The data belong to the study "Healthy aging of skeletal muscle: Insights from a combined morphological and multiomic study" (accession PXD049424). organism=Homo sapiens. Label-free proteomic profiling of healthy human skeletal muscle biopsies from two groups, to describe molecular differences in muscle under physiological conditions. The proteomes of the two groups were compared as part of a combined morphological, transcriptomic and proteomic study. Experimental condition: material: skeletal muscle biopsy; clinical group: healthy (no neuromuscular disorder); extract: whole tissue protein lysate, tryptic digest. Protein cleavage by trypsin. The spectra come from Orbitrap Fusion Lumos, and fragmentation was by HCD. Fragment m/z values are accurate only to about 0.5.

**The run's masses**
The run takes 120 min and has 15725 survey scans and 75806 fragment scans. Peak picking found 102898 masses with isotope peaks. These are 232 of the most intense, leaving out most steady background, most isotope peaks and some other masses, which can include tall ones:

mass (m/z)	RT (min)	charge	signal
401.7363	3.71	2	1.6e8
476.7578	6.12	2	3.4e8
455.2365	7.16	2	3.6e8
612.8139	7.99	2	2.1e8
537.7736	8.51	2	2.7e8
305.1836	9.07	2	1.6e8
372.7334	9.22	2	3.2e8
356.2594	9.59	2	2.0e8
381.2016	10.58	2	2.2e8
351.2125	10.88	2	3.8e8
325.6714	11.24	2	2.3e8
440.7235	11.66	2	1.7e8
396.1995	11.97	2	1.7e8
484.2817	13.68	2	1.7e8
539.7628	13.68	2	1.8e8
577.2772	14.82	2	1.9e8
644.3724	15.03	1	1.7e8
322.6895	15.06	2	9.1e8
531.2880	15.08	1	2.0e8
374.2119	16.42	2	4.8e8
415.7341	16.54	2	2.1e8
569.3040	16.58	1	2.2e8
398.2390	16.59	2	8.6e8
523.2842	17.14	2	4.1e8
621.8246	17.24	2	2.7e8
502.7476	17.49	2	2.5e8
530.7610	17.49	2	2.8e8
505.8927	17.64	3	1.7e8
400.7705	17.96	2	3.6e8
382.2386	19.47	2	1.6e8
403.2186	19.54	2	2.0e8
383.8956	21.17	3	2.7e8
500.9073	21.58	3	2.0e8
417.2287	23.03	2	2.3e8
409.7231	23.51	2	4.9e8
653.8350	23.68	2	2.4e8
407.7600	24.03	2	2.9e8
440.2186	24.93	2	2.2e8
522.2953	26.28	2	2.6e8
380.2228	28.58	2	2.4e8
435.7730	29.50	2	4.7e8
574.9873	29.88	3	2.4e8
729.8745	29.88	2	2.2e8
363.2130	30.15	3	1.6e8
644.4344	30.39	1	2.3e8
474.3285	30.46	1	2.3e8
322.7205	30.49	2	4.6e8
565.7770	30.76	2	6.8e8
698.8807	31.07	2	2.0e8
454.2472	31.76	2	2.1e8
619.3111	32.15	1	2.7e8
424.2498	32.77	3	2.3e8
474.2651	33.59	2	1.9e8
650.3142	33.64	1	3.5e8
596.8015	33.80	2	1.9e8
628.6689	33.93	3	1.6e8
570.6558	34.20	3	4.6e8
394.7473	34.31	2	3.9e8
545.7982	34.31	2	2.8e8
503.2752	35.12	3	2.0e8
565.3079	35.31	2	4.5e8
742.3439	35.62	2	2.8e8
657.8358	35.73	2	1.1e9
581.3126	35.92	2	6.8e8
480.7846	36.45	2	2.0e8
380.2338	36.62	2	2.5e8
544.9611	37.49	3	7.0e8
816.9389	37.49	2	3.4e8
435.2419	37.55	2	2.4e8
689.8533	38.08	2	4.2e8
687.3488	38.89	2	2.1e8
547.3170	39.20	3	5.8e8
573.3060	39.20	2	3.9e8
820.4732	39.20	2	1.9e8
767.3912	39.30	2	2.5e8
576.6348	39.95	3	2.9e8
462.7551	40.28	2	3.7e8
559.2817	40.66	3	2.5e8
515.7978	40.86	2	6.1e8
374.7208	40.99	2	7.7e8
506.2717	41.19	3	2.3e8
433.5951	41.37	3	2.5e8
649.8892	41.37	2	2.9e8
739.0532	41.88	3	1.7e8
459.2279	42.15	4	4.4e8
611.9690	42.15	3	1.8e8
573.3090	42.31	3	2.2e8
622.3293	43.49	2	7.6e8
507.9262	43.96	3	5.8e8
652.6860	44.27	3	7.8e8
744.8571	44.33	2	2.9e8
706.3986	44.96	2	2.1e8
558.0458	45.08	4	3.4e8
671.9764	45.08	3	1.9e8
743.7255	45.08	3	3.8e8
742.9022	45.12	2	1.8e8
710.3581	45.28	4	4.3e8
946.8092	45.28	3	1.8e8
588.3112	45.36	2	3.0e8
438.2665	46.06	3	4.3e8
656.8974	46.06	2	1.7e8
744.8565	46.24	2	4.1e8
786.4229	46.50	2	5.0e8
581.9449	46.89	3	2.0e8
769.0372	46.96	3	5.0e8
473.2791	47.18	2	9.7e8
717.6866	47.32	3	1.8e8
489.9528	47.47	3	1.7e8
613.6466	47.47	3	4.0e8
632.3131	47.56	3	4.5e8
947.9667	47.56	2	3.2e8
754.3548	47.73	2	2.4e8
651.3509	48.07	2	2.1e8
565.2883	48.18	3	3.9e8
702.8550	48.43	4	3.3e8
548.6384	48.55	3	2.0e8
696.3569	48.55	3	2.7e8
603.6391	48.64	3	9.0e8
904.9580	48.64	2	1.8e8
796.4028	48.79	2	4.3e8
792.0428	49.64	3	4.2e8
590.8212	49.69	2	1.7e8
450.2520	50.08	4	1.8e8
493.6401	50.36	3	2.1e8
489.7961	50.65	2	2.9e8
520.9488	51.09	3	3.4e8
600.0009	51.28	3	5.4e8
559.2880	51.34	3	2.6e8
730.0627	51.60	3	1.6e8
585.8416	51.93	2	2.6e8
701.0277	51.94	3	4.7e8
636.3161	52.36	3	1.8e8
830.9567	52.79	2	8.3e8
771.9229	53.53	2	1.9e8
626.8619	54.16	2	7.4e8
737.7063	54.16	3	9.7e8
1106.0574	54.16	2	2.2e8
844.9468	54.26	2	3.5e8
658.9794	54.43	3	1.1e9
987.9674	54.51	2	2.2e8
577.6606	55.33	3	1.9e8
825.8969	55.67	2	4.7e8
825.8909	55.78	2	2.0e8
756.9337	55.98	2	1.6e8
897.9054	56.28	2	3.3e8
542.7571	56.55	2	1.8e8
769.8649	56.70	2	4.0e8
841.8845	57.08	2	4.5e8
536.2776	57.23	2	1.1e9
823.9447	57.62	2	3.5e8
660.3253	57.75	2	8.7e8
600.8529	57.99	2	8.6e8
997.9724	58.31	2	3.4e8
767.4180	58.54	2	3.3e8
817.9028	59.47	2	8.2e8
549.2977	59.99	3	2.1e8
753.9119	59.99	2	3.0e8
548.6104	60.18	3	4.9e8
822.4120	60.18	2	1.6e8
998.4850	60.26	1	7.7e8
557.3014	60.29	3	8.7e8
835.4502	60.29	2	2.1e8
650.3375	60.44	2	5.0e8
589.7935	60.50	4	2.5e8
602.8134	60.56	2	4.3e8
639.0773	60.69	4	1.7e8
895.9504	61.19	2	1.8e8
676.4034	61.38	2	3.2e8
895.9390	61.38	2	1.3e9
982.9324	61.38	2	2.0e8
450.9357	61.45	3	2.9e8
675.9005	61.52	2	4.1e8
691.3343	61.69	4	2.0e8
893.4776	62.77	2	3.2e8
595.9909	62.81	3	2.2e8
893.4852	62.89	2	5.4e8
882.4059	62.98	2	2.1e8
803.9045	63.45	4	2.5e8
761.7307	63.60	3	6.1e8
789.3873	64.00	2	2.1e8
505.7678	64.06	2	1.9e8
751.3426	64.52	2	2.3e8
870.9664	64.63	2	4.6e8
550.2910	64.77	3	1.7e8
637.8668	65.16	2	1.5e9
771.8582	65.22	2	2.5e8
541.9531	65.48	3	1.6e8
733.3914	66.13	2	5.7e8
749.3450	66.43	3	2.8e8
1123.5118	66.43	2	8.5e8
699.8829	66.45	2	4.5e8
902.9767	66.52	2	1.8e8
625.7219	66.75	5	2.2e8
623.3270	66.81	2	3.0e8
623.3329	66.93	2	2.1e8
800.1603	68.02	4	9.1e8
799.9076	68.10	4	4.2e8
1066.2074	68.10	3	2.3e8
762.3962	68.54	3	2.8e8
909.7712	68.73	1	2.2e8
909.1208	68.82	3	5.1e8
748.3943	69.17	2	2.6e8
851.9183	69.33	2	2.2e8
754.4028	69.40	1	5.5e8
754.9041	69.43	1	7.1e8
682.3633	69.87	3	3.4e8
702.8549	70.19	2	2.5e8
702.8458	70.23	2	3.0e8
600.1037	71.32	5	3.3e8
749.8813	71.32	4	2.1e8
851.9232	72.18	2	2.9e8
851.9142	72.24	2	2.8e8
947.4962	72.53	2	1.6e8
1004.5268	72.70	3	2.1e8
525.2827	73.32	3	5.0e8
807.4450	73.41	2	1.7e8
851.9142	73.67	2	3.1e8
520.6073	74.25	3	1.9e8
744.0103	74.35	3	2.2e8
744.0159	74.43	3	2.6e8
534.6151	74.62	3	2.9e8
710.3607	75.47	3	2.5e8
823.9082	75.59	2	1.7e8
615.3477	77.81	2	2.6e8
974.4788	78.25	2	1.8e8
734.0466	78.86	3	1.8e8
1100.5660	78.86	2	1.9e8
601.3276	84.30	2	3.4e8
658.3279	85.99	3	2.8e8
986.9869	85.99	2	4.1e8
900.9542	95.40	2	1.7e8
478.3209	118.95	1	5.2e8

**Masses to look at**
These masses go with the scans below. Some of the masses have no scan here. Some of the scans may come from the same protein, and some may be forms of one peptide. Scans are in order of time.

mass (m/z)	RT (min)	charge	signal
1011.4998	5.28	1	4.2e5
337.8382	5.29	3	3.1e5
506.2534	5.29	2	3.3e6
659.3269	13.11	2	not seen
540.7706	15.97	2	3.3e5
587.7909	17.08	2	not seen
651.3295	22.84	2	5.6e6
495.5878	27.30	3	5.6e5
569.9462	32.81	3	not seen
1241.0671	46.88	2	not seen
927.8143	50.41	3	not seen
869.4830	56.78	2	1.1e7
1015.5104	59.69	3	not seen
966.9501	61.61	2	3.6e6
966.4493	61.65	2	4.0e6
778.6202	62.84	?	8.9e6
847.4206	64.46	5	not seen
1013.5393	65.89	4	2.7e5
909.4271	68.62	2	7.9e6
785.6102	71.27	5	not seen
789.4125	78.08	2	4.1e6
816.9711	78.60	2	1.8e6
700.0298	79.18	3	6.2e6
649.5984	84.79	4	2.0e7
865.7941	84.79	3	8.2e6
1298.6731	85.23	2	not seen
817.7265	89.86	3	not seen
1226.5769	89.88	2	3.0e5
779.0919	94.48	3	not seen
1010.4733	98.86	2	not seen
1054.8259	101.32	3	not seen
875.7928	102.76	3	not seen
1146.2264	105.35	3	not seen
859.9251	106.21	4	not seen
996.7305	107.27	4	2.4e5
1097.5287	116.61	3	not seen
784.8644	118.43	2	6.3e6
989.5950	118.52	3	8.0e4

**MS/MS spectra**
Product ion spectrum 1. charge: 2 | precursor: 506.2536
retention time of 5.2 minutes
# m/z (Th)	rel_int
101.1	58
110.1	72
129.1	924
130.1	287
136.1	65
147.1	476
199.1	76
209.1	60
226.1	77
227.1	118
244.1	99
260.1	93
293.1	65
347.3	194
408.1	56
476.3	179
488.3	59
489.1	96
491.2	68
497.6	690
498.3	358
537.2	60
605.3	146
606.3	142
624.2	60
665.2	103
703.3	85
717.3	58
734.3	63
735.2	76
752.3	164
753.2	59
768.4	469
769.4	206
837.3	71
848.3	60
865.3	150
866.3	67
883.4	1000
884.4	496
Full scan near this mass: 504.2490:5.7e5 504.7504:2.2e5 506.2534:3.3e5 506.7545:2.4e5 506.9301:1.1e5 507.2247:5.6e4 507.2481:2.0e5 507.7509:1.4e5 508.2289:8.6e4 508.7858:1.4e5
Best hit: KDYEESIK
How sure: 0.99
From: Nebulin (NEB, P20929)
Peak assignments: 147.1 y1 +K | 260.1 y2 +I | 347.3 y3 +S | 476.3 y4 +E | 605.3 y5 +E | 768.4 y6 +Y | 883.4 y7 +D | 244.1 b2 +KD | 665.2 b5 +YEE | 752.3 b6 +S | 865.3 b7 +I | 129.1 y1-H2O | 226.1 b2-H2O | 227.1 b2-NH3 | 734.3 b6-H2O | 735.2 b6-NH3 | 848.3 b7-NH3 | 101.1 a1 | 837.3 a7 | 497.6 parent-H2O++ | 136.1 imm(Y) | 753.2 b6 M+1 | 769.4 y6 M+1 | 884.4 y7 M+1

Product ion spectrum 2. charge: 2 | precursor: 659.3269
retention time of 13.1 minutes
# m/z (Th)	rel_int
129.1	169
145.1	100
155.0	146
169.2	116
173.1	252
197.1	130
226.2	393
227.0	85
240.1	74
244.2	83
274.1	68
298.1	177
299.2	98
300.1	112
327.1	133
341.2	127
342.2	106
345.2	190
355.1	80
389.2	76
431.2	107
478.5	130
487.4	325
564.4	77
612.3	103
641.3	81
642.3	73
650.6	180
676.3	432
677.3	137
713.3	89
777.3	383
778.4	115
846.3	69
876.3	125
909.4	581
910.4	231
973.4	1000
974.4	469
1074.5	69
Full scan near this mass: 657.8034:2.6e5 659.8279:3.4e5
Best hit: ATATPVTPEM(+15.99)QR
How sure: 0.99
From: Nebulin (NEB, P20929)
Peak assignments: 676.3 y5 | 777.3 y6 +T | 389.2 y6++ | 876.3 y7 +V | 973.4 y8 +P | 487.4 y8++ | 1074.5 y9 +T | 173.1 b2 +AT | 244.2 b3 +A | 345.2 b4 +T | 642.3 b7 +PVT | 478.5 y8-H2O++ | 564.4 y10-H2O++ | 155.0 b2-H2O | 226.2 b3-H2O | 327.1 b4-H2O | 145.1 a2 | 650.6 parent-H2O++ | 677.3 y5 M+1 | 778.4 y6 M+1 | 974.4 y8 M+1

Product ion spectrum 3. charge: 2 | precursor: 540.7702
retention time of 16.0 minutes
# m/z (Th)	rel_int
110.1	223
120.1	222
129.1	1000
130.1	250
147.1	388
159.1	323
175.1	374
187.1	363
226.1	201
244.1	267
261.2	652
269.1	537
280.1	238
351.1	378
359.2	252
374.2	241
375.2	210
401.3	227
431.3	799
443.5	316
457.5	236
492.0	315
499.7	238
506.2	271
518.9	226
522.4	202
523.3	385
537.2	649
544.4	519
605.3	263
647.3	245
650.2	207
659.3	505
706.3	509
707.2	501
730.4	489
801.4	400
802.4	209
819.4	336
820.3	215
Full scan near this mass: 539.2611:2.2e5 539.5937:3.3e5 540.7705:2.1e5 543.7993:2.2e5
Best hit: KC(+47.98)AADLGLNK
How sure: 0.90
From: Adenosine 5'-monophosphoramidase HINT1 (HINT1, P49773)
Peak assignments: 147.1 y1 +K | 261.2 y2 +N | 374.2 y3 +L | 431.3 y4 +G | 544.4 y5 +L | 659.3 y6 +D | 730.4 y7 +A | 801.4 y8 +A | 401.3 y8++ | 280.1 b2 +KC(+47.98) | 351.1 b3 +A | 537.2 b5 +AD | 269.1 b5++ | 650.2 b6 +L | 129.1 y1-H2O | 244.1 y2-NH3

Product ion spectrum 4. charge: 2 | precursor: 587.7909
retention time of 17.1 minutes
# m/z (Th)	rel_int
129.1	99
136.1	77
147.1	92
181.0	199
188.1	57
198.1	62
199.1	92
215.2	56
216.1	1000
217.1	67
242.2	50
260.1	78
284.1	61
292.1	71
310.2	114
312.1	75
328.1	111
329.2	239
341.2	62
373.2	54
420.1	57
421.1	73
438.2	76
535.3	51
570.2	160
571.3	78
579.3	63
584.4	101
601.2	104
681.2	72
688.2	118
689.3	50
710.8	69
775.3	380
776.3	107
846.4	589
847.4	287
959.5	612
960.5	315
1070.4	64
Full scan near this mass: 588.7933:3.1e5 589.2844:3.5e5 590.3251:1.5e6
Best hit: SQLASSYQYK
How sure: 0.99
From: Nebulin (NEB, P20929)
Peak assignments: 147.1 y1 +K | 310.2 y2 +Y | 438.2 y3 +Q | 601.2 y4 +Y | 688.2 y5 +S | 775.3 y6 +S | 846.4 y7 +A | 959.5 y8 +L | 216.1 b2 +SQ | 329.2 b3 +L | 129.1 y1-H2O | 292.1 y2-H2O | 420.1 y3-H2O | 421.1 y3-NH3 | 1070.4 y9-NH3 | 535.3 y9-H2O++ | 198.1 b2-H2O | 199.1 b2-NH3 | 312.1 b3-NH3 | 188.1 a2 | 136.1 imm(Y) | 689.3 y5 M+1 | 776.3 y6 M+1 | 960.5 y8 M+1

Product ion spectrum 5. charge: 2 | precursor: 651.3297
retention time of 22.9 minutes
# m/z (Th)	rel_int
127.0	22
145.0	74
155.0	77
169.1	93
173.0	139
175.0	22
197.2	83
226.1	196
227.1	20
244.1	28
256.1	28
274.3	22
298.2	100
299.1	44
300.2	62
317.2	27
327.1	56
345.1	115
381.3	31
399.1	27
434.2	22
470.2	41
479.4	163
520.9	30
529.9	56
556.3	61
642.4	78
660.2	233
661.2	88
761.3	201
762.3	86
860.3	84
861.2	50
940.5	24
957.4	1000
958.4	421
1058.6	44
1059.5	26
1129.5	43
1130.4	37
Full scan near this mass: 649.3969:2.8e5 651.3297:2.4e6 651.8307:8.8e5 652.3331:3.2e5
Relative to scan 2, the neutral mass is about 15.99 Da lighter. The peaks in common include scan 2's b2, b3 and b4. Moved by the same mass, divided by the ion's charge: scan 2's y5 to 660.2, y6 to 761.3, y6++ to 381.3, y7 to 860.3, y8 to 957.4.
Best hit: ATATPVTPEMQR
How sure: 0.99
From: Nebulin (NEB, P20929)
Peak assignments: 175.0 y1 +R | 434.2 y3 +MQ | 660.2 y5 +PE | 761.3 y6 +T | 381.3 y6++ | 860.3 y7 +V | 957.4 y8 +P | 479.4 y8++ | 1058.6 y9 +T | 529.9 y9++ | 1129.5 y10 +A | 173.0 b2 +AT | 244.1 b3 +A | 345.1 b4 +T | 940.5 y8-NH3 | 470.2 y8-H2O++ | 556.3 y10-H2O++ | 155.0 b2-H2O | 226.1 b3-H2O | 327.1 b4-H2O | 145.0 a2 | 317.2 a4 | 661.2 y5 M+1 | 762.3 y6 M+1 | 861.2 y7 M+1 | 958.4 y8 M+1 | 1059.5 y9 M+1 | 1130.4 y10 M+1

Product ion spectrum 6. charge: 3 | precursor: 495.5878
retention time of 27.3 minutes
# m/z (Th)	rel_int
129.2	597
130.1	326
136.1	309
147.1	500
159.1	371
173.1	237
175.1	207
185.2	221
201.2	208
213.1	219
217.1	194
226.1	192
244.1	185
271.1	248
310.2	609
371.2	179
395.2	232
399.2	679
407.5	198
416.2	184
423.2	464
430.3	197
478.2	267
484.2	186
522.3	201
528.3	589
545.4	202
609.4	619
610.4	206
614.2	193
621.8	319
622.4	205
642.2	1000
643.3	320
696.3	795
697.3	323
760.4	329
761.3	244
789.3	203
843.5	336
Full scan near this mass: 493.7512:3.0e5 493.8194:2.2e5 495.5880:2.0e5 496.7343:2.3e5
Best hit: RNQENFSSVLYK
How sure: 0.99
From: Nebulin (NEB, P20929)
Peak assignments: 147.1 y1 +K | 310.2 y2 +Y | 423.2 y3 +L | 522.3 y4 +V | 609.4 y5 +S | 696.3 y6 +S | 843.5 y7 +F | 271.1 b2 +RN | 399.2 b3 +Q | 528.3 b4 +E | 642.2 b5 +N | 789.3 b6 +F | 395.2 b6++ | 371.2 a3 | 129.2 a1 or y1-H2O | 136.1 imm(Y) | 610.4 y5 M+1 | 643.3 b5 M+1 | 697.3 y6 M+1

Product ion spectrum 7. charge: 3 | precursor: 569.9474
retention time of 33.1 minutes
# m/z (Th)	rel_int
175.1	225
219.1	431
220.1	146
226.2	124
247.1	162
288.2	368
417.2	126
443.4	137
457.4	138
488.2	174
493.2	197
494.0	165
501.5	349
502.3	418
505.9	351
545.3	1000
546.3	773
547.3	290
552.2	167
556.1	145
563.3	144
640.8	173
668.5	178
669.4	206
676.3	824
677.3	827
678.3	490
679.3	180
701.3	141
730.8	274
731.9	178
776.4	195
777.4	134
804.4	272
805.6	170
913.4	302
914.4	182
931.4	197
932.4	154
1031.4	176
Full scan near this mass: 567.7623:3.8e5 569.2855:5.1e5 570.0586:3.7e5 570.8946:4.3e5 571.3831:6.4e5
Best hit: unassigned

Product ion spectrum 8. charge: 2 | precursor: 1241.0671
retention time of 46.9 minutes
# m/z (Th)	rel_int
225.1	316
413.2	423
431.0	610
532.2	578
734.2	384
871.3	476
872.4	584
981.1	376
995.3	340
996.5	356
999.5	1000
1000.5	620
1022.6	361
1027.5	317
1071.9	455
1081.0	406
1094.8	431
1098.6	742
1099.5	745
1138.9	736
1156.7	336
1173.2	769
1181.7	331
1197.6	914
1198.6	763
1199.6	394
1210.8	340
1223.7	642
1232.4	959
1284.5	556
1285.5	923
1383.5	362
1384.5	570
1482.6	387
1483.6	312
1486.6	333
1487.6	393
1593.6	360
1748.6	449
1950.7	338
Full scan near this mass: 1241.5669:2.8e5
Best hit: GILGYTEHQVVSSDFNSDTHSST
How sure: 0.99
From: Glyceraldehyde-3-phosphate dehydrogenase (GAPDH, P04406)
Peak assignments: 431.0 y4 | 532.2 y5 +T | 995.3 y9 | 1284.5 y12 +SSD | 1383.5 y13 +V | 1482.6 y14 +V | 1099.5 y20++ | 871.3 b8 | 999.5 b9 +Q | 1098.6 b10 +V | 1486.6 b14 | 1181.7 b22++ | 734.2 y7 or b7 | 1197.6 y11 or b11 | 1232.4 parent-H2O++ | 1000.5 b9 M+1 | 1483.6 y14 M+1

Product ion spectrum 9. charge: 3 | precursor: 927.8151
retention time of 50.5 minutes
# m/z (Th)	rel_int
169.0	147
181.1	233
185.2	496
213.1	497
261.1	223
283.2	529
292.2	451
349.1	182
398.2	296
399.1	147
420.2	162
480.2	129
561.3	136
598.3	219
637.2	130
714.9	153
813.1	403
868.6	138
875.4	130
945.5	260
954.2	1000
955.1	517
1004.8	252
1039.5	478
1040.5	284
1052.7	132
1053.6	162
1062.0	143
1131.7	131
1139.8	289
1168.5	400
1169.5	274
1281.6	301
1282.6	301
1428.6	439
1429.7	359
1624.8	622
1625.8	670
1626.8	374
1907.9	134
Best hit: VIYQGVNTPGQPVFLEGQQQSLHNK
How sure: 0.99
From: Isoform 4 of Myosin-binding protein C, slow-type (MYBPC1, Q00872-4) (or a close relative)
Peak assignments: 261.1 y2 +NK | 398.2 y3 +H | 598.3 y5 +SL | 1039.5 y9 | 1168.5 y10 +E | 1281.6 y11 +L | 1428.6 y12 +F | 714.9 y12++ | 1624.8 y14 +PV | 813.1 y14++ | 954.2 y17++ +PGQ | 1004.8 y18++ +T | 1062.0 y19++ +N | 1139.8 y21++ +GV | 213.1 b2 +VI | 561.3 b5 +YQG | 875.4 b8 +VNT | 1052.7 y19-H2O++ | 185.2 a2 | 1040.5 y9 M+1 | 1169.5 y10 M+1 | 1282.6 y11 M+1 | 1429.7 y12 M+1 | 1625.8 y14 M+1

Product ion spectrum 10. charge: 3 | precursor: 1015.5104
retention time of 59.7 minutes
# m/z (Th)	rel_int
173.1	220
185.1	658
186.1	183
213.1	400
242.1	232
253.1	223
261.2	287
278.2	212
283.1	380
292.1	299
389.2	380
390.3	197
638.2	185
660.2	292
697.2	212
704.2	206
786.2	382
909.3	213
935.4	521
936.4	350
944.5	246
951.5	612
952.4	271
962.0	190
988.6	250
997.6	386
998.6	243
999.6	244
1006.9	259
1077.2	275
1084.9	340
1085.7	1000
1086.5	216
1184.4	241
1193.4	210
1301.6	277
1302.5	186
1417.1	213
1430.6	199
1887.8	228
Best hit: VIYQGVNTPGQPVFLEGQQ(+0.98)QSLHNKDF
How sure: 0.15
Other candidates: VIYQGVNTPGQPVFLEGQ(+0.98)QQSLHNKDF 0.15
Positional isomers that this scan does not fully resolve.
From: Isoform 4 of Myosin-binding protein C, slow-type (MYBPC1, Q00872-4) (or a close relative), if the peptide is right
Peak assignments for the leading candidate: 988.6 y8 | 1887.8 y16 | 1085.7 y19++ +PGQ | 1417.1 y25++ | 213.1 b2 +VI | 935.4 y16-H2O++ | 999.6 y17-H2O++ | 185.1 a2 | 660.2 y5 or b6 | 944.5 y16++ or a9 | 1193.4 b22++ or y21++

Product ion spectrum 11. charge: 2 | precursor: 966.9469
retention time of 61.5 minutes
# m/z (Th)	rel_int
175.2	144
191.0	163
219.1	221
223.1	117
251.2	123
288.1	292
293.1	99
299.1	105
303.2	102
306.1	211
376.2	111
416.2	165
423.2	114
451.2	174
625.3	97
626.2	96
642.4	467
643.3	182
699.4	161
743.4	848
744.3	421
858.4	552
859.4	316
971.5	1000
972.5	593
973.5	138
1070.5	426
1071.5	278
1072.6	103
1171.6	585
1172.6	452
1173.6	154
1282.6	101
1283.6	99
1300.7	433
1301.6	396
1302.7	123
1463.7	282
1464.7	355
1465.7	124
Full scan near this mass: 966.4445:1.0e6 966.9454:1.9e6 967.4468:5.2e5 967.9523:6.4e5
Best hit: SMSYYETVLDTPEIQR isolated at M+1
How sure: 0.35
From: Nebulin (NEB, P20929), if the peptide is right
Peak assignments: 175.2 y1 +R | 303.2 y2 +Q | 416.2 y3 +I | 642.4 y5 +PE | 743.4 y6 +T | 858.4 y7 +D | 971.5 y8 +L | 1070.5 y9 +V | 1171.6 y10 +T | 1300.7 y11 +E | 1463.7 y12 +Y | 219.1 b2 +SM | 306.1 b3 +S | 625.3 y5-NH3 | 1282.6 y11-H2O | 288.1 b3-H2O | 451.2 b4-H2O | 191.0 a2 | 643.3 y5 M+1 | 744.3 y6 M+1 | 859.4 y7 M+1 | 972.5 y8 M+1 | 1071.5 y9 M+1 | 1172.6 y10 M+1 | 1301.6 y11 M+1

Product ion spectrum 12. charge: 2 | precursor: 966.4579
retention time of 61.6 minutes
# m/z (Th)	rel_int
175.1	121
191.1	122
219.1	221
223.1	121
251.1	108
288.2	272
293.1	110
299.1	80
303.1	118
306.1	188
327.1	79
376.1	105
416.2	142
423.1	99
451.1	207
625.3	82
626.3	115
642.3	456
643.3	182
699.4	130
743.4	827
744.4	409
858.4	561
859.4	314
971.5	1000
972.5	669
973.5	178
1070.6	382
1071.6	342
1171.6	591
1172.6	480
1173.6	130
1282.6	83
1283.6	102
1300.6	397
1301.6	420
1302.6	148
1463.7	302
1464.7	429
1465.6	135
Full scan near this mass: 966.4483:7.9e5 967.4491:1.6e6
Best hit: SMSYYETVLDTPEIQR
How sure: 0.99
From: Nebulin (NEB, P20929)
Peak assignments: 175.1 y1 +R | 303.1 y2 +Q | 416.2 y3 +I | 642.3 y5 +PE | 743.4 y6 +T | 858.4 y7 +D | 971.5 y8 +L | 1070.6 y9 +V | 1171.6 y10 +T | 1300.6 y11 +E | 1463.7 y12 +Y | 219.1 b2 +SM | 306.1 b3 +S | 625.3 y5-NH3 | 1282.6 y11-H2O | 1283.6 y11-NH3 | 288.2 b3-H2O | 451.1 b4-H2O | 191.1 a2 | 643.3 y5 M+1 | 744.4 y6 M+1 | 859.4 y7 M+1 | 972.5 y8 M+1 | 1172.6 y10 M+1

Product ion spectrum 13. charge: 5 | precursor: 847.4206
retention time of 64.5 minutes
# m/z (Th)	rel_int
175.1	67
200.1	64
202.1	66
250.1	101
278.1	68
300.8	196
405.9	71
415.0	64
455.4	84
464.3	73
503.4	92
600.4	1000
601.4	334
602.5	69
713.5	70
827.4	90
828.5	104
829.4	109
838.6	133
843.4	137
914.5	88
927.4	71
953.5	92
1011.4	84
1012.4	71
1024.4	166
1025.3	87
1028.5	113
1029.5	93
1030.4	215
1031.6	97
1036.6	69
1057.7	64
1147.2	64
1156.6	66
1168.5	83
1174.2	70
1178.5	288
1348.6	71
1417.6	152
Best hit: QVKDNENVVNEYSSELEKHQLYIDETVNSNIPTNLR isolated at M+1
How sure: 0.50
Other candidates: QVKDNENVVNEYSSELEKHQLYIDETVN(+0.98)SNIPTNLR 0.10; QVKDNENVVN(+0.98)EYSSELEKHQLYIDETVNSNIPTNLR 0.10; QVKDNENVVNEYSSELEKHQ(+0.98)LYIDETVNSNIPTNLR 0.05
From: Fibrinogen beta chain (FGB, P02675), if the peptide is right
Peak assignments for the leading candidate: 175.1 y1 +R | 202.1 y3++ +NL | 503.4 y4 +T | 600.4 y5 +P | 300.8 y5++ | 713.5 y6 +I | 827.4 y7 +N | 914.5 y8 +S | 1028.5 y9 +N | 828.5 b7 | 415.0 b7++ | 927.4 b8 +V | 464.3 b8++ | 1011.4 y9-NH3 | 455.4 b8-H2O++ | 200.1 a2 | 953.5 b24-H2O+++ or b24-NH3+++ | 601.4 y5 M+1 | 1029.5 y9 M+1

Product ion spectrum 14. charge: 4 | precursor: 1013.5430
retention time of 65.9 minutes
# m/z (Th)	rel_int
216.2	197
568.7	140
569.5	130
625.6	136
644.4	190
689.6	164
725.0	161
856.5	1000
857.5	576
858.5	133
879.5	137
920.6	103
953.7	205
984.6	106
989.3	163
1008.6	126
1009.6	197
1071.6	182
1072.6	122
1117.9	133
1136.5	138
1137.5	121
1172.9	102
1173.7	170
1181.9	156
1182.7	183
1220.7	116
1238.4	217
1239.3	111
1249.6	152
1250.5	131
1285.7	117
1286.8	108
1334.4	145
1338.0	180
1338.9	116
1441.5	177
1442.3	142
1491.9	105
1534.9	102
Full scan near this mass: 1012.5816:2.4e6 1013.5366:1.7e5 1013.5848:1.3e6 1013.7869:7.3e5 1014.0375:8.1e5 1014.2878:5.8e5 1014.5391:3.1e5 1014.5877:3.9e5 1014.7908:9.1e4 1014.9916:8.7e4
Best hit: KLHEEEIQELQAQIQEQHVQIDVDVSKPDLTAALR
How sure: 0.90
From: Vimentin (VIM, P08670)
Peak assignments: 644.4 y6 | 856.5 y8 +PD | 984.6 y9 +K | 1071.6 y10 +S | 1285.7 y12 +DV | 920.6 y17++ | 989.3 y18++ +H | 1117.9 y20++ +EQ | 1181.9 y21++ +Q | 1238.4 y22++ +I | 1338.0 y24++ +AQ | 879.5 b7 | 1136.5 b9 +QE | 568.7 b9++ | 1249.6 b10 +L | 625.6 b10++ | 689.6 b11++ +Q | 725.0 b12++ +A | 1334.4 b22++ | 1441.5 b24++ +VD | 857.5 y8 M+1 | 1072.6 y10 M+1 | 1137.5 b9 M+1 | 1250.5 b10 M+1 | 1286.8 y12 M+1

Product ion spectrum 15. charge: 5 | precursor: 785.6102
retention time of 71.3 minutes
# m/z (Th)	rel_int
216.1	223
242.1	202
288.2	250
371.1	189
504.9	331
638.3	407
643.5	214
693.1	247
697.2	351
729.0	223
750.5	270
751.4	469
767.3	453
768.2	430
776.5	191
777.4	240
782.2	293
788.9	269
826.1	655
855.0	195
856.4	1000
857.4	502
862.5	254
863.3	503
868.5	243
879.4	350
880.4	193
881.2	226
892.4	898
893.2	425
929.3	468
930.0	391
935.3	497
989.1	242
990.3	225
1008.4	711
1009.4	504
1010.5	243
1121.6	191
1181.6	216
Best hit: LHEEEIQELQAQIQEQHVQIDVDVSKPDLTAALR isolated at M+1
How sure: 0.85
From: Vimentin (VIM, P08670)
Peak assignments: 288.2 y2 +LR | 856.4 y8 | 643.5 y12++ | 693.1 y13++ +V | 750.5 y14++ +D | 989.1 y18++ | 1181.6 y21++ +QEQ | 826.1 y22+++ +I | 868.5 y23+++ +Q | 892.4 y24+++ +A | 638.3 b5 | 751.4 b6 +I | 879.4 b7 +Q | 1008.4 b8 +E | 504.9 b8++ | 1121.6 b9 +L | 857.4 y8 M+1 | 880.4 b7 M+1 | 1009.4 b8 M+1

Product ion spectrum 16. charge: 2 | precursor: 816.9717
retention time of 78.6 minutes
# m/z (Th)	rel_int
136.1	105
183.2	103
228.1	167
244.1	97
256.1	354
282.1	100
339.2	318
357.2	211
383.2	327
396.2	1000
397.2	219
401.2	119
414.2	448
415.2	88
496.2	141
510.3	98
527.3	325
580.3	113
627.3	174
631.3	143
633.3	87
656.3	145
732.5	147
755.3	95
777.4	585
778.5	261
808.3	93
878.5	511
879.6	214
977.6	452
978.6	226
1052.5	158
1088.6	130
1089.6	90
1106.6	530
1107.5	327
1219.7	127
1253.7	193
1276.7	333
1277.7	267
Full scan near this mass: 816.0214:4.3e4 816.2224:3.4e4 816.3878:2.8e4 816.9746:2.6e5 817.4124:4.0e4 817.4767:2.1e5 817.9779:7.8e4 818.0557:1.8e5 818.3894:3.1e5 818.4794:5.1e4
Best hit: (+27.99)-NLTGLEVTPALLHVK
How sure: 0.85
From: Nebulin (NEB, P20929)
Peak assignments: 383.2 y3 +HVK | 496.2 y4 +L | 777.4 y7 +PAL | 878.5 y8 +T | 977.6 y9 +V | 1106.6 y10 +E | 1219.7 y11 +L | 1276.7 y12 +G | 256.1 b2 +(+27.99)-NL | 357.2 b3 +T | 414.2 b4 +G | 527.3 b5 +L | 656.3 b6 +E | 755.3 b7 +V | 1088.6 y10-H2O | 339.2 b3-H2O | 396.2 b4-H2O | 510.3 b5-NH3 | 228.1 a2 or y2-H2O | 808.3 parent-H2O++ | 415.2 b4 M+1 | 778.5 y7 M+1 | 879.6 y8 M+1 | 978.6 y9 M+1 | 1107.5 y10 M+1 | 1277.7 y12 M+1

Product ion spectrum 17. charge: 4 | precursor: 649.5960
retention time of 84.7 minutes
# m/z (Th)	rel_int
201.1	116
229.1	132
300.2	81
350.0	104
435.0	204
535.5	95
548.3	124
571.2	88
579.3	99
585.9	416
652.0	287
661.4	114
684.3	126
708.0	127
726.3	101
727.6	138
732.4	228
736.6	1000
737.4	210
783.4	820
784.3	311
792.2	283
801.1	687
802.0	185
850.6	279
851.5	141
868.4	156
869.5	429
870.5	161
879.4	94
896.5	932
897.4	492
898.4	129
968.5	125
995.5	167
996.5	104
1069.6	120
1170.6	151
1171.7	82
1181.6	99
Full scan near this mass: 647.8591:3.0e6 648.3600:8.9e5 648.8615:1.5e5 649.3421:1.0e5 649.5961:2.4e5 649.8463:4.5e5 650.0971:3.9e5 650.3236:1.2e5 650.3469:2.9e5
Best hit: VIHDNFGIVEGLMTTVHAITATQK
How sure: 0.99
From: Glyceraldehyde-3-phosphate dehydrogenase (GAPDH, P04406)
Peak assignments: 548.3 y5 | 661.4 y6 +I | 732.4 y7 +A | 869.5 y8 +H | 968.5 y9 +V | 1069.6 y10 +T | 535.5 y10++ | 1170.6 y11 +T | 585.9 y11++ | 708.0 y13++ +LM | 736.6 y14++ +G | 801.1 y15++ +E | 850.6 y16++ +V | 579.3 b5 | 726.3 b6 +F | 783.4 b7 +G | 896.5 b8 +I | 995.5 b9 +V | 1181.6 b11 +EG | 727.6 y14-H2O++ | 792.2 y15-H2O++ | 879.4 b8-NH3 | 868.4 a8 | 784.3 b7 M+1 | 870.5 y8 M+1 | 897.4 b8 M+1 | 996.5 b9 M+1 | 1171.7 y11 M+1

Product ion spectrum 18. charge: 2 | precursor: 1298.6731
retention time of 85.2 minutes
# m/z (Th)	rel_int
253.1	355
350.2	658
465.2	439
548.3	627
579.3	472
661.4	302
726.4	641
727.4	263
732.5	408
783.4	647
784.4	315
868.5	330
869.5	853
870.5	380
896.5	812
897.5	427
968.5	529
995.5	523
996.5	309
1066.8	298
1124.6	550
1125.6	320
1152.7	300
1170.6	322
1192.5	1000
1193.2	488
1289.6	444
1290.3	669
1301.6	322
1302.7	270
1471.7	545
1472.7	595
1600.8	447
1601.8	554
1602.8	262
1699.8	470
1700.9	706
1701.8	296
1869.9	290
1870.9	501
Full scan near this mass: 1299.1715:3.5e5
Against scan 17, the neutral mass is about 0.98 Da heavier. The peaks in common include scan 17's y5, y6, y7, y8, y9 and y11.
Best hit: VIHDN(+0.98)FGIVEGLMTTVHAITATQK
How sure: 0.55
From: Glyceraldehyde-3-phosphate dehydrogenase (GAPDH, P04406), if the peptide is right
Peak assignments: 548.3 y5 | 661.4 y6 +I | 732.5 y7 +A | 869.5 y8 +H | 968.5 y9 +V | 1170.6 y11 +TT | 1301.6 y12 +M | 1471.7 y14 +GL | 1600.8 y15 +E | 1699.8 y16 +V | 1869.9 y18 +GI | 1066.8 y20++ +N(+0.98)F | 1124.6 y21++ +D | 1192.5 y22++ +H | 350.2 b3 +VIH | 465.2 b4 +D | 727.4 b6 +N(+0.98)F | 1289.6 parent-H2O++ | 870.5 y8 M+1 | 1302.7 y12 M+1 | 1472.7 y14 M+1 | 1601.8 y15 M+1

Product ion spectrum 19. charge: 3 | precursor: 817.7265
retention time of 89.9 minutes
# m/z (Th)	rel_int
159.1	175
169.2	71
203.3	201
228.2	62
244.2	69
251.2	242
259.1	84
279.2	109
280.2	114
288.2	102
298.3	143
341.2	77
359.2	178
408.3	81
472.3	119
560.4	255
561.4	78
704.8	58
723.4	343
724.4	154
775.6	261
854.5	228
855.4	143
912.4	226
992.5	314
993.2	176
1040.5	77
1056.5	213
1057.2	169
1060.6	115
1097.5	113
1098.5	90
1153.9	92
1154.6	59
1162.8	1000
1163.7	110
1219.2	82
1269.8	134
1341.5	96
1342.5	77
Best hit: DGDAIINVQAIDEGWMYGTVQR
How sure: 0.90
From: Nebulin (NEB, P20929)
Peak assignments: 560.4 y5 | 723.4 y6 +Y | 854.5 y7 +M | 1040.5 y8 +W | 1097.5 y9 +G | 1341.5 y11 +DE | 288.2 b3 +DGD | 359.2 b4 +A | 472.3 b5 +I | 341.2 b4-H2O | 159.1 imm(W) | 561.4 y5 M+1 | 724.4 y6 M+1 | 855.4 y7 M+1 | 1098.5 y9 M+1 | 1342.5 y11 M+1

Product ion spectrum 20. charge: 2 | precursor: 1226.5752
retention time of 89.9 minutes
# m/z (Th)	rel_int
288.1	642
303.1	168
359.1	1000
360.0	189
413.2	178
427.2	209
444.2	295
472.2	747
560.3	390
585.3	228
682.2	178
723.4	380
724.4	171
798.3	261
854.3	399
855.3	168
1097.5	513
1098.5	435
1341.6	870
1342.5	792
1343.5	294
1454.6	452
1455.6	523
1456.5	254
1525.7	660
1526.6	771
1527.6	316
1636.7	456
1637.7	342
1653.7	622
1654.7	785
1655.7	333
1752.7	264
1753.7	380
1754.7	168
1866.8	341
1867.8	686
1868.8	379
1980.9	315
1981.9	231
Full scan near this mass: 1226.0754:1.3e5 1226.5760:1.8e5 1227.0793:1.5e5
Against scan 19, this peptide measures about 0.98 Da heavier. Shared peaks include scan 19's b3, b4, b5, y5, y6, y7, y9 and y11.
Best hit: DGDAIINVQ(+0.98)AIDEGWMYGTVQR
How sure: 0.70
Other candidates: DGDAIIN(+0.98)VQAIDEGWMYGTVQR 0.10
Positional isomers that this scan does not fully resolve.
From: Nebulin (NEB, P20929), if the peptide is right
Peak assignments for the leading candidate: 303.1 y2 +QR | 560.3 y5 +GTV | 723.4 y6 +Y | 854.3 y7 +M | 1097.5 y9 +GW | 1341.6 y11 +DE | 1454.6 y12 +I | 1525.7 y13 +A | 1654.7 y14 +Q(+0.98) | 1753.7 y15 +V | 1867.8 y16 +N | 1980.9 y17 +I | 288.1 b3 +DGD | 359.1 b4 +A | 472.2 b5 +I | 585.3 b6 +I | 798.3 b8 +NV | 682.2 b7-NH3 | 444.2 a5 | 360.0 b4 M+1 | 724.4 y6 M+1 | 855.3 y7 M+1 | 1098.5 y9 M+1 | 1342.5 y11 M+1 | 1526.6 y13 M+1 | 1655.7 y14 M+1 | 1754.7 y15 M+1 | 1868.8 y16 M+1 | 1981.9 y17 M+1

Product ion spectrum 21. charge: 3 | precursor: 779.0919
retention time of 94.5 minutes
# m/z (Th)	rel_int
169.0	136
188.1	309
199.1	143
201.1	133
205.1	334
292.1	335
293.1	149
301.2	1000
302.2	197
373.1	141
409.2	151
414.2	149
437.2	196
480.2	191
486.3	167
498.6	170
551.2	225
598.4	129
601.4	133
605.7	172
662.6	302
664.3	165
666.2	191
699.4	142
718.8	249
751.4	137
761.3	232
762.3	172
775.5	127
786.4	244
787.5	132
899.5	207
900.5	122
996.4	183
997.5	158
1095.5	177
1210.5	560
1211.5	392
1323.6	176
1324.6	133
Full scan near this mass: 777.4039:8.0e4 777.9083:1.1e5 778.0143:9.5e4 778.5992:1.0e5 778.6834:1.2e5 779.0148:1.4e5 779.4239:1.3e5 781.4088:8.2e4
Best hit: LFAQQC(+47.98)KEVDILISTALIPGK
How sure: 0.80
From: NAD(P) transhydrogenase, mitochondrial (NNT, Q13423), if the peptide is right
Peak assignments: 301.2 y3 +PGK | 414.2 y4 +I | 598.4 y6 +AL | 699.4 y7 +T | 786.4 y8 +S | 899.5 y9 +I | 996.4 b8 | 1095.5 b9 +V | 1210.5 b10 +D | 605.7 b10++ | 1323.6 b11 +I | 662.6 b11++ | 718.8 b12++ +L | 775.5 b13++ +I | 787.5 y8 M+1 | 900.5 y9 M+1 | 1211.5 b10 M+1 | 1324.6 b11 M+1

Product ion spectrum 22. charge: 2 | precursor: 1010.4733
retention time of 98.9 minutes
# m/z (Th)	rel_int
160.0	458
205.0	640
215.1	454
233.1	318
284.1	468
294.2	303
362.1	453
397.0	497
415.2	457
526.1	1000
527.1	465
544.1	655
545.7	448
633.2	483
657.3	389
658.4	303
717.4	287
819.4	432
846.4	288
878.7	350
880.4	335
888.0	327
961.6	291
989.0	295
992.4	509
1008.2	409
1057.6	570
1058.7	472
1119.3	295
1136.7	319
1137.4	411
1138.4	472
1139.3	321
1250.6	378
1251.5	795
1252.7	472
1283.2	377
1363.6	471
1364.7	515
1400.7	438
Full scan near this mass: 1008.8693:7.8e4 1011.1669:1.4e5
Best hit: (+27.99)-MGPTELLIEMEDWKGDK
How sure: 0.90
From: Fibrinogen beta chain (FGB, P02675)
Peak assignments: 633.2 y5 | 1137.4 y9 | 1250.6 y10 +I | 1363.6 y11 +L | 160.0 b1 +(+27.99)-M | 415.2 b4 +GPT | 544.1 b5 +E | 657.3 b6 +L | 397.0 b4-H2O | 526.1 b5-H2O | 527.1 b5-H2O M+1

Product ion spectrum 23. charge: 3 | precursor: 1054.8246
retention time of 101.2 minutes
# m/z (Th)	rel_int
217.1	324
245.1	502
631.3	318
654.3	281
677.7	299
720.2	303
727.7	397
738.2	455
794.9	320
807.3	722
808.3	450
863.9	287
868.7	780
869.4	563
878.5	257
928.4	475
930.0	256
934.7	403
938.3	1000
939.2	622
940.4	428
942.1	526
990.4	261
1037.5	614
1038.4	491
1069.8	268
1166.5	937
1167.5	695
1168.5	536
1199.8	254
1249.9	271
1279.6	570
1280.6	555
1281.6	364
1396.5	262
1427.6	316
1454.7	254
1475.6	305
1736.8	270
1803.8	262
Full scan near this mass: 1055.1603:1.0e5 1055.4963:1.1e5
Best hit: FPLYNLGFGHN(+0.98)VDFNFLEVMSMENNGR
How sure: 0.40
Other candidates: FPLYN(+0.98)LGFGHNVDFNFLEVMSMENNGR 0.35
Positional isomers that this scan does not fully resolve.
From: Inter-alpha-trypsin inhibitor heavy chain H1 (ITIH1, P19827), if the peptide is right
Peak assignments for the leading candidate: 720.2 y6 | 807.3 y7 +S | 938.3 y8 +M | 1037.5 y9 +V | 1166.5 y10 +E | 1279.6 y11 +L | 245.1 b2 +FP | 631.3 b11++ | 1475.6 b13 +VD | 1736.8 b15 +FN | 868.7 b15++ | 1199.8 y21-NH3++ | 930.0 y24-H2O+++ | 217.1 a2 | 990.4 b17-H2O++ or b17-NH3++ | 808.3 y7 M+1 | 939.2 y8 M+1 | 1038.4 y9 M+1 | 1167.5 y10 M+1 | 1280.6 y11 M+1

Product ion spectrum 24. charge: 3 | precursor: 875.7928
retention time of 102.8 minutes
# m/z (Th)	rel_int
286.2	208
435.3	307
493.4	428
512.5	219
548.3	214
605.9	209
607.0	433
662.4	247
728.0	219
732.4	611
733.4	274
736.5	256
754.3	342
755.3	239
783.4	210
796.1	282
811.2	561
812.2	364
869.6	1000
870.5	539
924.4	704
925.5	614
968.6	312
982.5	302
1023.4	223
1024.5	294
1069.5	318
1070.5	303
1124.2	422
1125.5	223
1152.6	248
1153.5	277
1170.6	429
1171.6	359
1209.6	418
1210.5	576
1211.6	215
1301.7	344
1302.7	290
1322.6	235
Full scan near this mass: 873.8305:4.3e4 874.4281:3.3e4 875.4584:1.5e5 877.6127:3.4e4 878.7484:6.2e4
Best hit: VIHDNFGIVE(+14.02)GLM(+15.99)TTVHAITATQK
How sure: 0.30
Other candidates: VIHD(+14.02)NFGIVEGLM(+15.99)TTVHAITATQK 0.05
Positional isomers that this scan does not fully resolve.
From: Glyceraldehyde-3-phosphate dehydrogenase (GAPDH, P04406), if the peptide is right
Peak assignments for the leading candidate: 548.3 y5 | 732.4 y7 +AI | 869.6 y8 +H | 435.3 y8++ | 968.6 y9 +V | 1069.5 y10 +T | 1170.6 y11 +T | 1024.5 y19++ | 783.4 b7 | 1125.5 b21++ | 1152.6 y11-H2O | 1153.5 y11-NH3 | 733.4 y7 M+1 | 870.5 y8 M+1 | 1171.6 y11 M+1

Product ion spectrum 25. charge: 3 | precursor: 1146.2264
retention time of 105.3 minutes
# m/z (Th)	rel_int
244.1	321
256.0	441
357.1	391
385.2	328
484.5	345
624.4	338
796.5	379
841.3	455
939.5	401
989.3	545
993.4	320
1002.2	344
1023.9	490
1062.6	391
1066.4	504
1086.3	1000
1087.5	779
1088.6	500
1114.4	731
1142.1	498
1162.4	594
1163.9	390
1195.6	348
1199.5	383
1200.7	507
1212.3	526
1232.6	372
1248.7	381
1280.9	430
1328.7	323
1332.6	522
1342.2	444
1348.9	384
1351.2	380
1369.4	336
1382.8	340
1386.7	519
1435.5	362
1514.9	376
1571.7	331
Best hit: AALEAINGFNLFGNQGC(+57.02)SWSVIFVDLDAHN(+0.98)R
How sure: 0.60
Other candidates: AALEAINGFNLFGNQGC(+57.02)SWSVIFVDLDAHNR isolated at M+1 0.15; AALEAINGFNLFGN(+0.98)QGC(+57.02)SWSVIFVDLDAHNR 0.15
A deamidated peptide is hard to tell from a heavier isotope of the unmodified one.
From: Phosphorylase b kinase regulatory subunit beta (PHKB, Q93100)
Peak assignments for the leading candidate: 841.3 y7 | 1200.7 y10 +IFV | 1386.7 y12 +SV | 1162.4 y20++ | 1348.9 y23++ +FNL | 256.0 b3 +AAL | 385.2 b4 +E | 1114.4 b11

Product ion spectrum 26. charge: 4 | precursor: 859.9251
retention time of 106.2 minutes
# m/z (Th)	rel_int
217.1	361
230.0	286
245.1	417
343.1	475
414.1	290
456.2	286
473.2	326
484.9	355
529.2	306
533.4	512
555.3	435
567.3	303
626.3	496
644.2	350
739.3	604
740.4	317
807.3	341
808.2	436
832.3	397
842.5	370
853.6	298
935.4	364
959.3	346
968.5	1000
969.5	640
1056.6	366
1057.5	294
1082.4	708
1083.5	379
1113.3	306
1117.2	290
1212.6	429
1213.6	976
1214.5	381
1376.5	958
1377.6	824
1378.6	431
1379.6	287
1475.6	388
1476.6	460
Best hit: KVDIVAINDPFIDLNYMVYMFQYDSTHGK
How sure: 0.99
From: Glyceraldehyde-3-phosphate dehydrogenase (GAPDH, P04406)
Peak assignments: 529.2 y5 | 644.2 y6 +D | 807.3 y7 +Y | 935.4 y8 +Q | 1082.4 y9 +F | 1213.6 y10 +M | 1376.5 y11 +Y | 1475.6 y12 +V | 1056.6 y17++ | 1113.3 y18++ +I | 343.1 b3 +KVD | 456.2 b4 +I | 555.3 b5 +V | 626.3 b6 +A | 739.3 b7 +I | 853.6 b8 +N | 968.5 b9 +D | 484.9 b9++ | 533.4 b10++ +P | 1212.6 b11 +F | 740.4 b7 M+1 | 969.5 b9 M+1 | 1083.5 y9 M+1 | 1214.5 y10 M+1 | 1377.6 y11 M+1

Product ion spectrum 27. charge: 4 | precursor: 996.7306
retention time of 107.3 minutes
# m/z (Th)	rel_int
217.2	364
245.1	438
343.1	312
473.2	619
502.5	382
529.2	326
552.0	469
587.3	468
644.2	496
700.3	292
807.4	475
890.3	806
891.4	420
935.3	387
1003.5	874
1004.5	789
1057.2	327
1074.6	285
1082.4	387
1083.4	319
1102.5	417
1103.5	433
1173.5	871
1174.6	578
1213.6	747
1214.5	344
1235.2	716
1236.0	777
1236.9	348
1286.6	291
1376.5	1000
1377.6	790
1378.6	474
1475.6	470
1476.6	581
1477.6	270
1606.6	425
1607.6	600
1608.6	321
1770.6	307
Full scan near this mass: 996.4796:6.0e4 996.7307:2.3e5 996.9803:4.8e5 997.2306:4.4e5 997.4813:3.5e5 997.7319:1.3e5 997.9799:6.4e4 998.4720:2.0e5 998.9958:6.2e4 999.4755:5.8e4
Relative to scan 26, the neutral mass is about 547.22 Da heavier. Recurring here: that scan's y5, y6, y7, y8, y9, y10, y11 and y12. Shifted by that mass: that scan's b3 to 890.3 (b9 here), b4 to 1003.5 (b10 here), b5 to 1102.5 (b11 here), b6 to 1173.5 (b12 here), b7 to 1286.6 (b13 here).
Best hit: AAFNSGKVDIVAINDPFIDLNYMVYMFQYDSTHGK
How sure: 0.90
From: Glyceraldehyde-3-phosphate dehydrogenase (GAPDH, P04406)
Peak assignments: 529.2 y5 | 644.2 y6 +D | 807.4 y7 +Y | 935.3 y8 +Q | 1082.4 y9 +F | 1213.6 y10 +M | 1376.5 y11 +Y | 1475.6 y12 +V | 1606.6 y13 +M | 1235.2 y20++ | 1103.5 y28+++ | 890.3 b9 | 1003.5 b10 +I | 502.5 b10++ | 1102.5 b11 +V | 552.0 b11++ | 1173.5 b12 +A | 587.3 b12++ | 1286.6 b13 +I | 473.2 b5-H2O | 1074.6 a11 | 891.4 b9 M+1 | 1083.4 y9 M+1 | 1174.6 b12 M+1 | 1214.5 y10 M+1 | 1377.6 y11 M+1

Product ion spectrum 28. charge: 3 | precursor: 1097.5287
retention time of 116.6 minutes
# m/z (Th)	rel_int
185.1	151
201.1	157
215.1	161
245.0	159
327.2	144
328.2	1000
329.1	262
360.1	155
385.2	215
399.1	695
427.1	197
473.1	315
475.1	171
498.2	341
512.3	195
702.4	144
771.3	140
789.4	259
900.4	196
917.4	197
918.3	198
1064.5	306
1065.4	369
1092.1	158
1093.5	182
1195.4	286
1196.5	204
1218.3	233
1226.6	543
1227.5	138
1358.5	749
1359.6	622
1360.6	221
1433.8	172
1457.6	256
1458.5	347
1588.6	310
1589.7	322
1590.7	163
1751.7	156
Best hit: VDIVAINDPFIDLNYMVYMFQYD(-18.01)STHGK
How sure: 0.20
Other candidates: VDIVAINDPFIDLNYMVYMFQYDST(-18.01)HGK 0.10; VDIVAINDPFIDLNYMVYMFQYDS(-18.01)THGK 0.05
Positional isomers that this scan does not fully resolve.
From: Glyceraldehyde-3-phosphate dehydrogenase (GAPDH, P04406), if the peptide is right
Peak assignments for the leading candidate: 789.4 y7 | 917.4 y8 +Q | 1064.5 y9 +F | 1195.4 y10 +M | 1358.5 y11 +Y | 1457.6 y12 +V | 1588.6 y13 +M | 1751.7 y14 +Y | 215.1 b2 +VD | 328.2 b3 +I | 427.1 b4 +V | 498.2 b5 +A | 771.3 y7-H2O | 900.4 y8-NH3 | 1196.5 y10 M+1 | 1359.6 y11 M+1 | 1589.7 y13 M+1

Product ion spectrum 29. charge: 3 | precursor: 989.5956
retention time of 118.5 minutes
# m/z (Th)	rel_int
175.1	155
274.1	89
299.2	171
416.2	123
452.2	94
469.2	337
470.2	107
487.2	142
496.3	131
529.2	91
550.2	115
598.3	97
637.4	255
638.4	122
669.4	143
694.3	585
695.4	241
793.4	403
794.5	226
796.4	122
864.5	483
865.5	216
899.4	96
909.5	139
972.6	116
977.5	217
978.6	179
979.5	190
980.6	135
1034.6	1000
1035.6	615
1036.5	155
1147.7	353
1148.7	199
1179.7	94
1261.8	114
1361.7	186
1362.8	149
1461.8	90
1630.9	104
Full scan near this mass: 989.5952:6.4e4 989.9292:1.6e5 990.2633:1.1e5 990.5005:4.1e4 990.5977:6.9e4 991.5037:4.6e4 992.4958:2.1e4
Best hit: GIQTSPVLLASLGVGLVTLLGLAVGSYLVR
How sure: 0.99
From: NADH-cytochrome b5 reductase 1 (CYB5R1, Q9UHQ9)
Peak assignments: 175.1 y1 +R | 274.1 y2 +V | 550.2 y4 +YL | 637.4 y5 +S | 694.3 y6 +G | 793.4 y7 +V | 864.5 y8 +A | 977.5 y9 +L | 1034.6 y10 +G | 1147.7 y11 +L | 1361.7 y13 +TL | 1630.9 y16 +GLV | 299.2 b3 +GIQ | 487.2 b5 +TS | 796.4 b8 +PVL | 909.5 b9 +L | 469.2 b5-H2O | 638.4 y5 M+1 | 695.4 y6 M+1 | 794.5 y7 M+1 | 1035.6 y10 M+1 | 1148.7 y11 M+1 | 1362.8 y13 M+1

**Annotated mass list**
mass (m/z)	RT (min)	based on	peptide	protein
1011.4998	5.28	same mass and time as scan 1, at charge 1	KDYEESIK	NEB
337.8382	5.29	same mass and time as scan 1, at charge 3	KDYEESIK	NEB
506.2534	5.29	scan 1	KDYEESIK	NEB
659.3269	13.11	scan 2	ATATPVTPEM(+15.99)QR	NEB
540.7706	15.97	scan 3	KC(+47.98)AADLGLNK	HINT1
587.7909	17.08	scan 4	SQLASSYQYK	NEB
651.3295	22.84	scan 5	ATATPVTPEMQR	NEB
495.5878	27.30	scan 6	RNQENFSSVLYK	NEB
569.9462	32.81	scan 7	unassigned	-
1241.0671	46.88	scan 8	GILGYTEHQVVSSDFNSDTHSST	GAPDH
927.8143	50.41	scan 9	VIYQGVNTPGQPVFLEGQQQSLHNK	MYBPC1 (or a close relative)
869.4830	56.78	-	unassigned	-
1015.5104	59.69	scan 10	VIYQGVNTPGQPVFLEGQQ(+0.98)QSLHNKDF (only a guess)	MYBPC1 (or a close relative), if the peptide is right
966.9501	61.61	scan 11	SMSYYETVLDTPEIQR isolated at M+1 (only a guess)	NEB, if the peptide is right
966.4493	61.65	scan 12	SMSYYETVLDTPEIQR	NEB
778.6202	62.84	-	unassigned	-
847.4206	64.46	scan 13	QVKDNENVVNEYSSELEKHQLYIDETVNSNIPTNLR isolated at M+1 (uncertain)	FGB, if the peptide is right
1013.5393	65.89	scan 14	KLHEEEIQELQAQIQEQHVQIDVDVSKPDLTAALR	VIM
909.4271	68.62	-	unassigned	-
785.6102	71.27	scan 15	LHEEEIQELQAQIQEQHVQIDVDVSKPDLTAALR isolated at M+1	VIM
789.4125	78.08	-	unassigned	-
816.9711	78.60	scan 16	(+27.99)-NLTGLEVTPALLHVK	NEB
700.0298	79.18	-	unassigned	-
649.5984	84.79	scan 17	VIHDNFGIVEGLMTTVHAITATQK	GAPDH
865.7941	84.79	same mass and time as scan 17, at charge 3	VIHDNFGIVEGLMTTVHAITATQK	GAPDH
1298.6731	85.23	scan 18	VIHDN(+0.98)FGIVEGLMTTVHAITATQK (uncertain)	GAPDH, if the peptide is right
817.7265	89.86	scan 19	DGDAIINVQAIDEGWMYGTVQR	NEB
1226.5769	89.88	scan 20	DGDAIINVQ(+0.98)AIDEGWMYGTVQR (uncertain)	NEB, if the peptide is right
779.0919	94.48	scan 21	LFAQQC(+47.98)KEVDILISTALIPGK (uncertain)	NNT, if the peptide is right
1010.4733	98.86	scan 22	(+27.99)-MGPTELLIEMEDWKGDK	FGB
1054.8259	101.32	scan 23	FPLYNLGFGHN(+0.98)VDFNFLEVMSMENNGR (only a guess)	ITIH1, if the peptide is right
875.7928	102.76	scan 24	VIHDNFGIVE(+14.02)GLM(+15.99)TTVHAITATQK (only a guess)	GAPDH, if the peptide is right
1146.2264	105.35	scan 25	AALEAINGFNLFGNQGC(+57.02)SWSVIFVDLDAHN(+0.98)R (uncertain)	PHKB
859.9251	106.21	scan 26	KVDIVAINDPFIDLNYMVYMFQYDSTHGK	GAPDH
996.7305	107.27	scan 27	AAFNSGKVDIVAINDPFIDLNYMVYMFQYDSTHGK	GAPDH
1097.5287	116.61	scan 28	VDIVAINDPFIDLNYMVYMFQYD(-18.01)STHGK (only a guess)	GAPDH, if the peptide is right
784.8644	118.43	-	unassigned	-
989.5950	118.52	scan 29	GIQTSPVLLASLGVGLVTLLGLAVGSYLVR	CYB5R1

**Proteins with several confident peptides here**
- Scans 1, 2, 4, 5, 6, 12, 16 and 19: 7 peptides of Nebulin (NEB, P20929). These scans cover residues 7560-7569, 7640-7647, 7650-7664, 7792-7807, 7938-7949, 8172-8183 and 8489-8510 of its 8525 residues. Scans 11 and 20 may belong here too.
- Scans 8, 17, 26 and 27: 4 peptides of Glyceraldehyde-3-phosphate dehydrogenase (GAPDH, P04406). These scans cover residues 21-55, 163-186 and 272-294 of its 335 residues. Scans 18, 24 and 28 may belong here too.
- Scans 14 and 15: 2 peptides of Vimentin (VIM, P08670). These scans cover residues 236-270 of its 466 residues.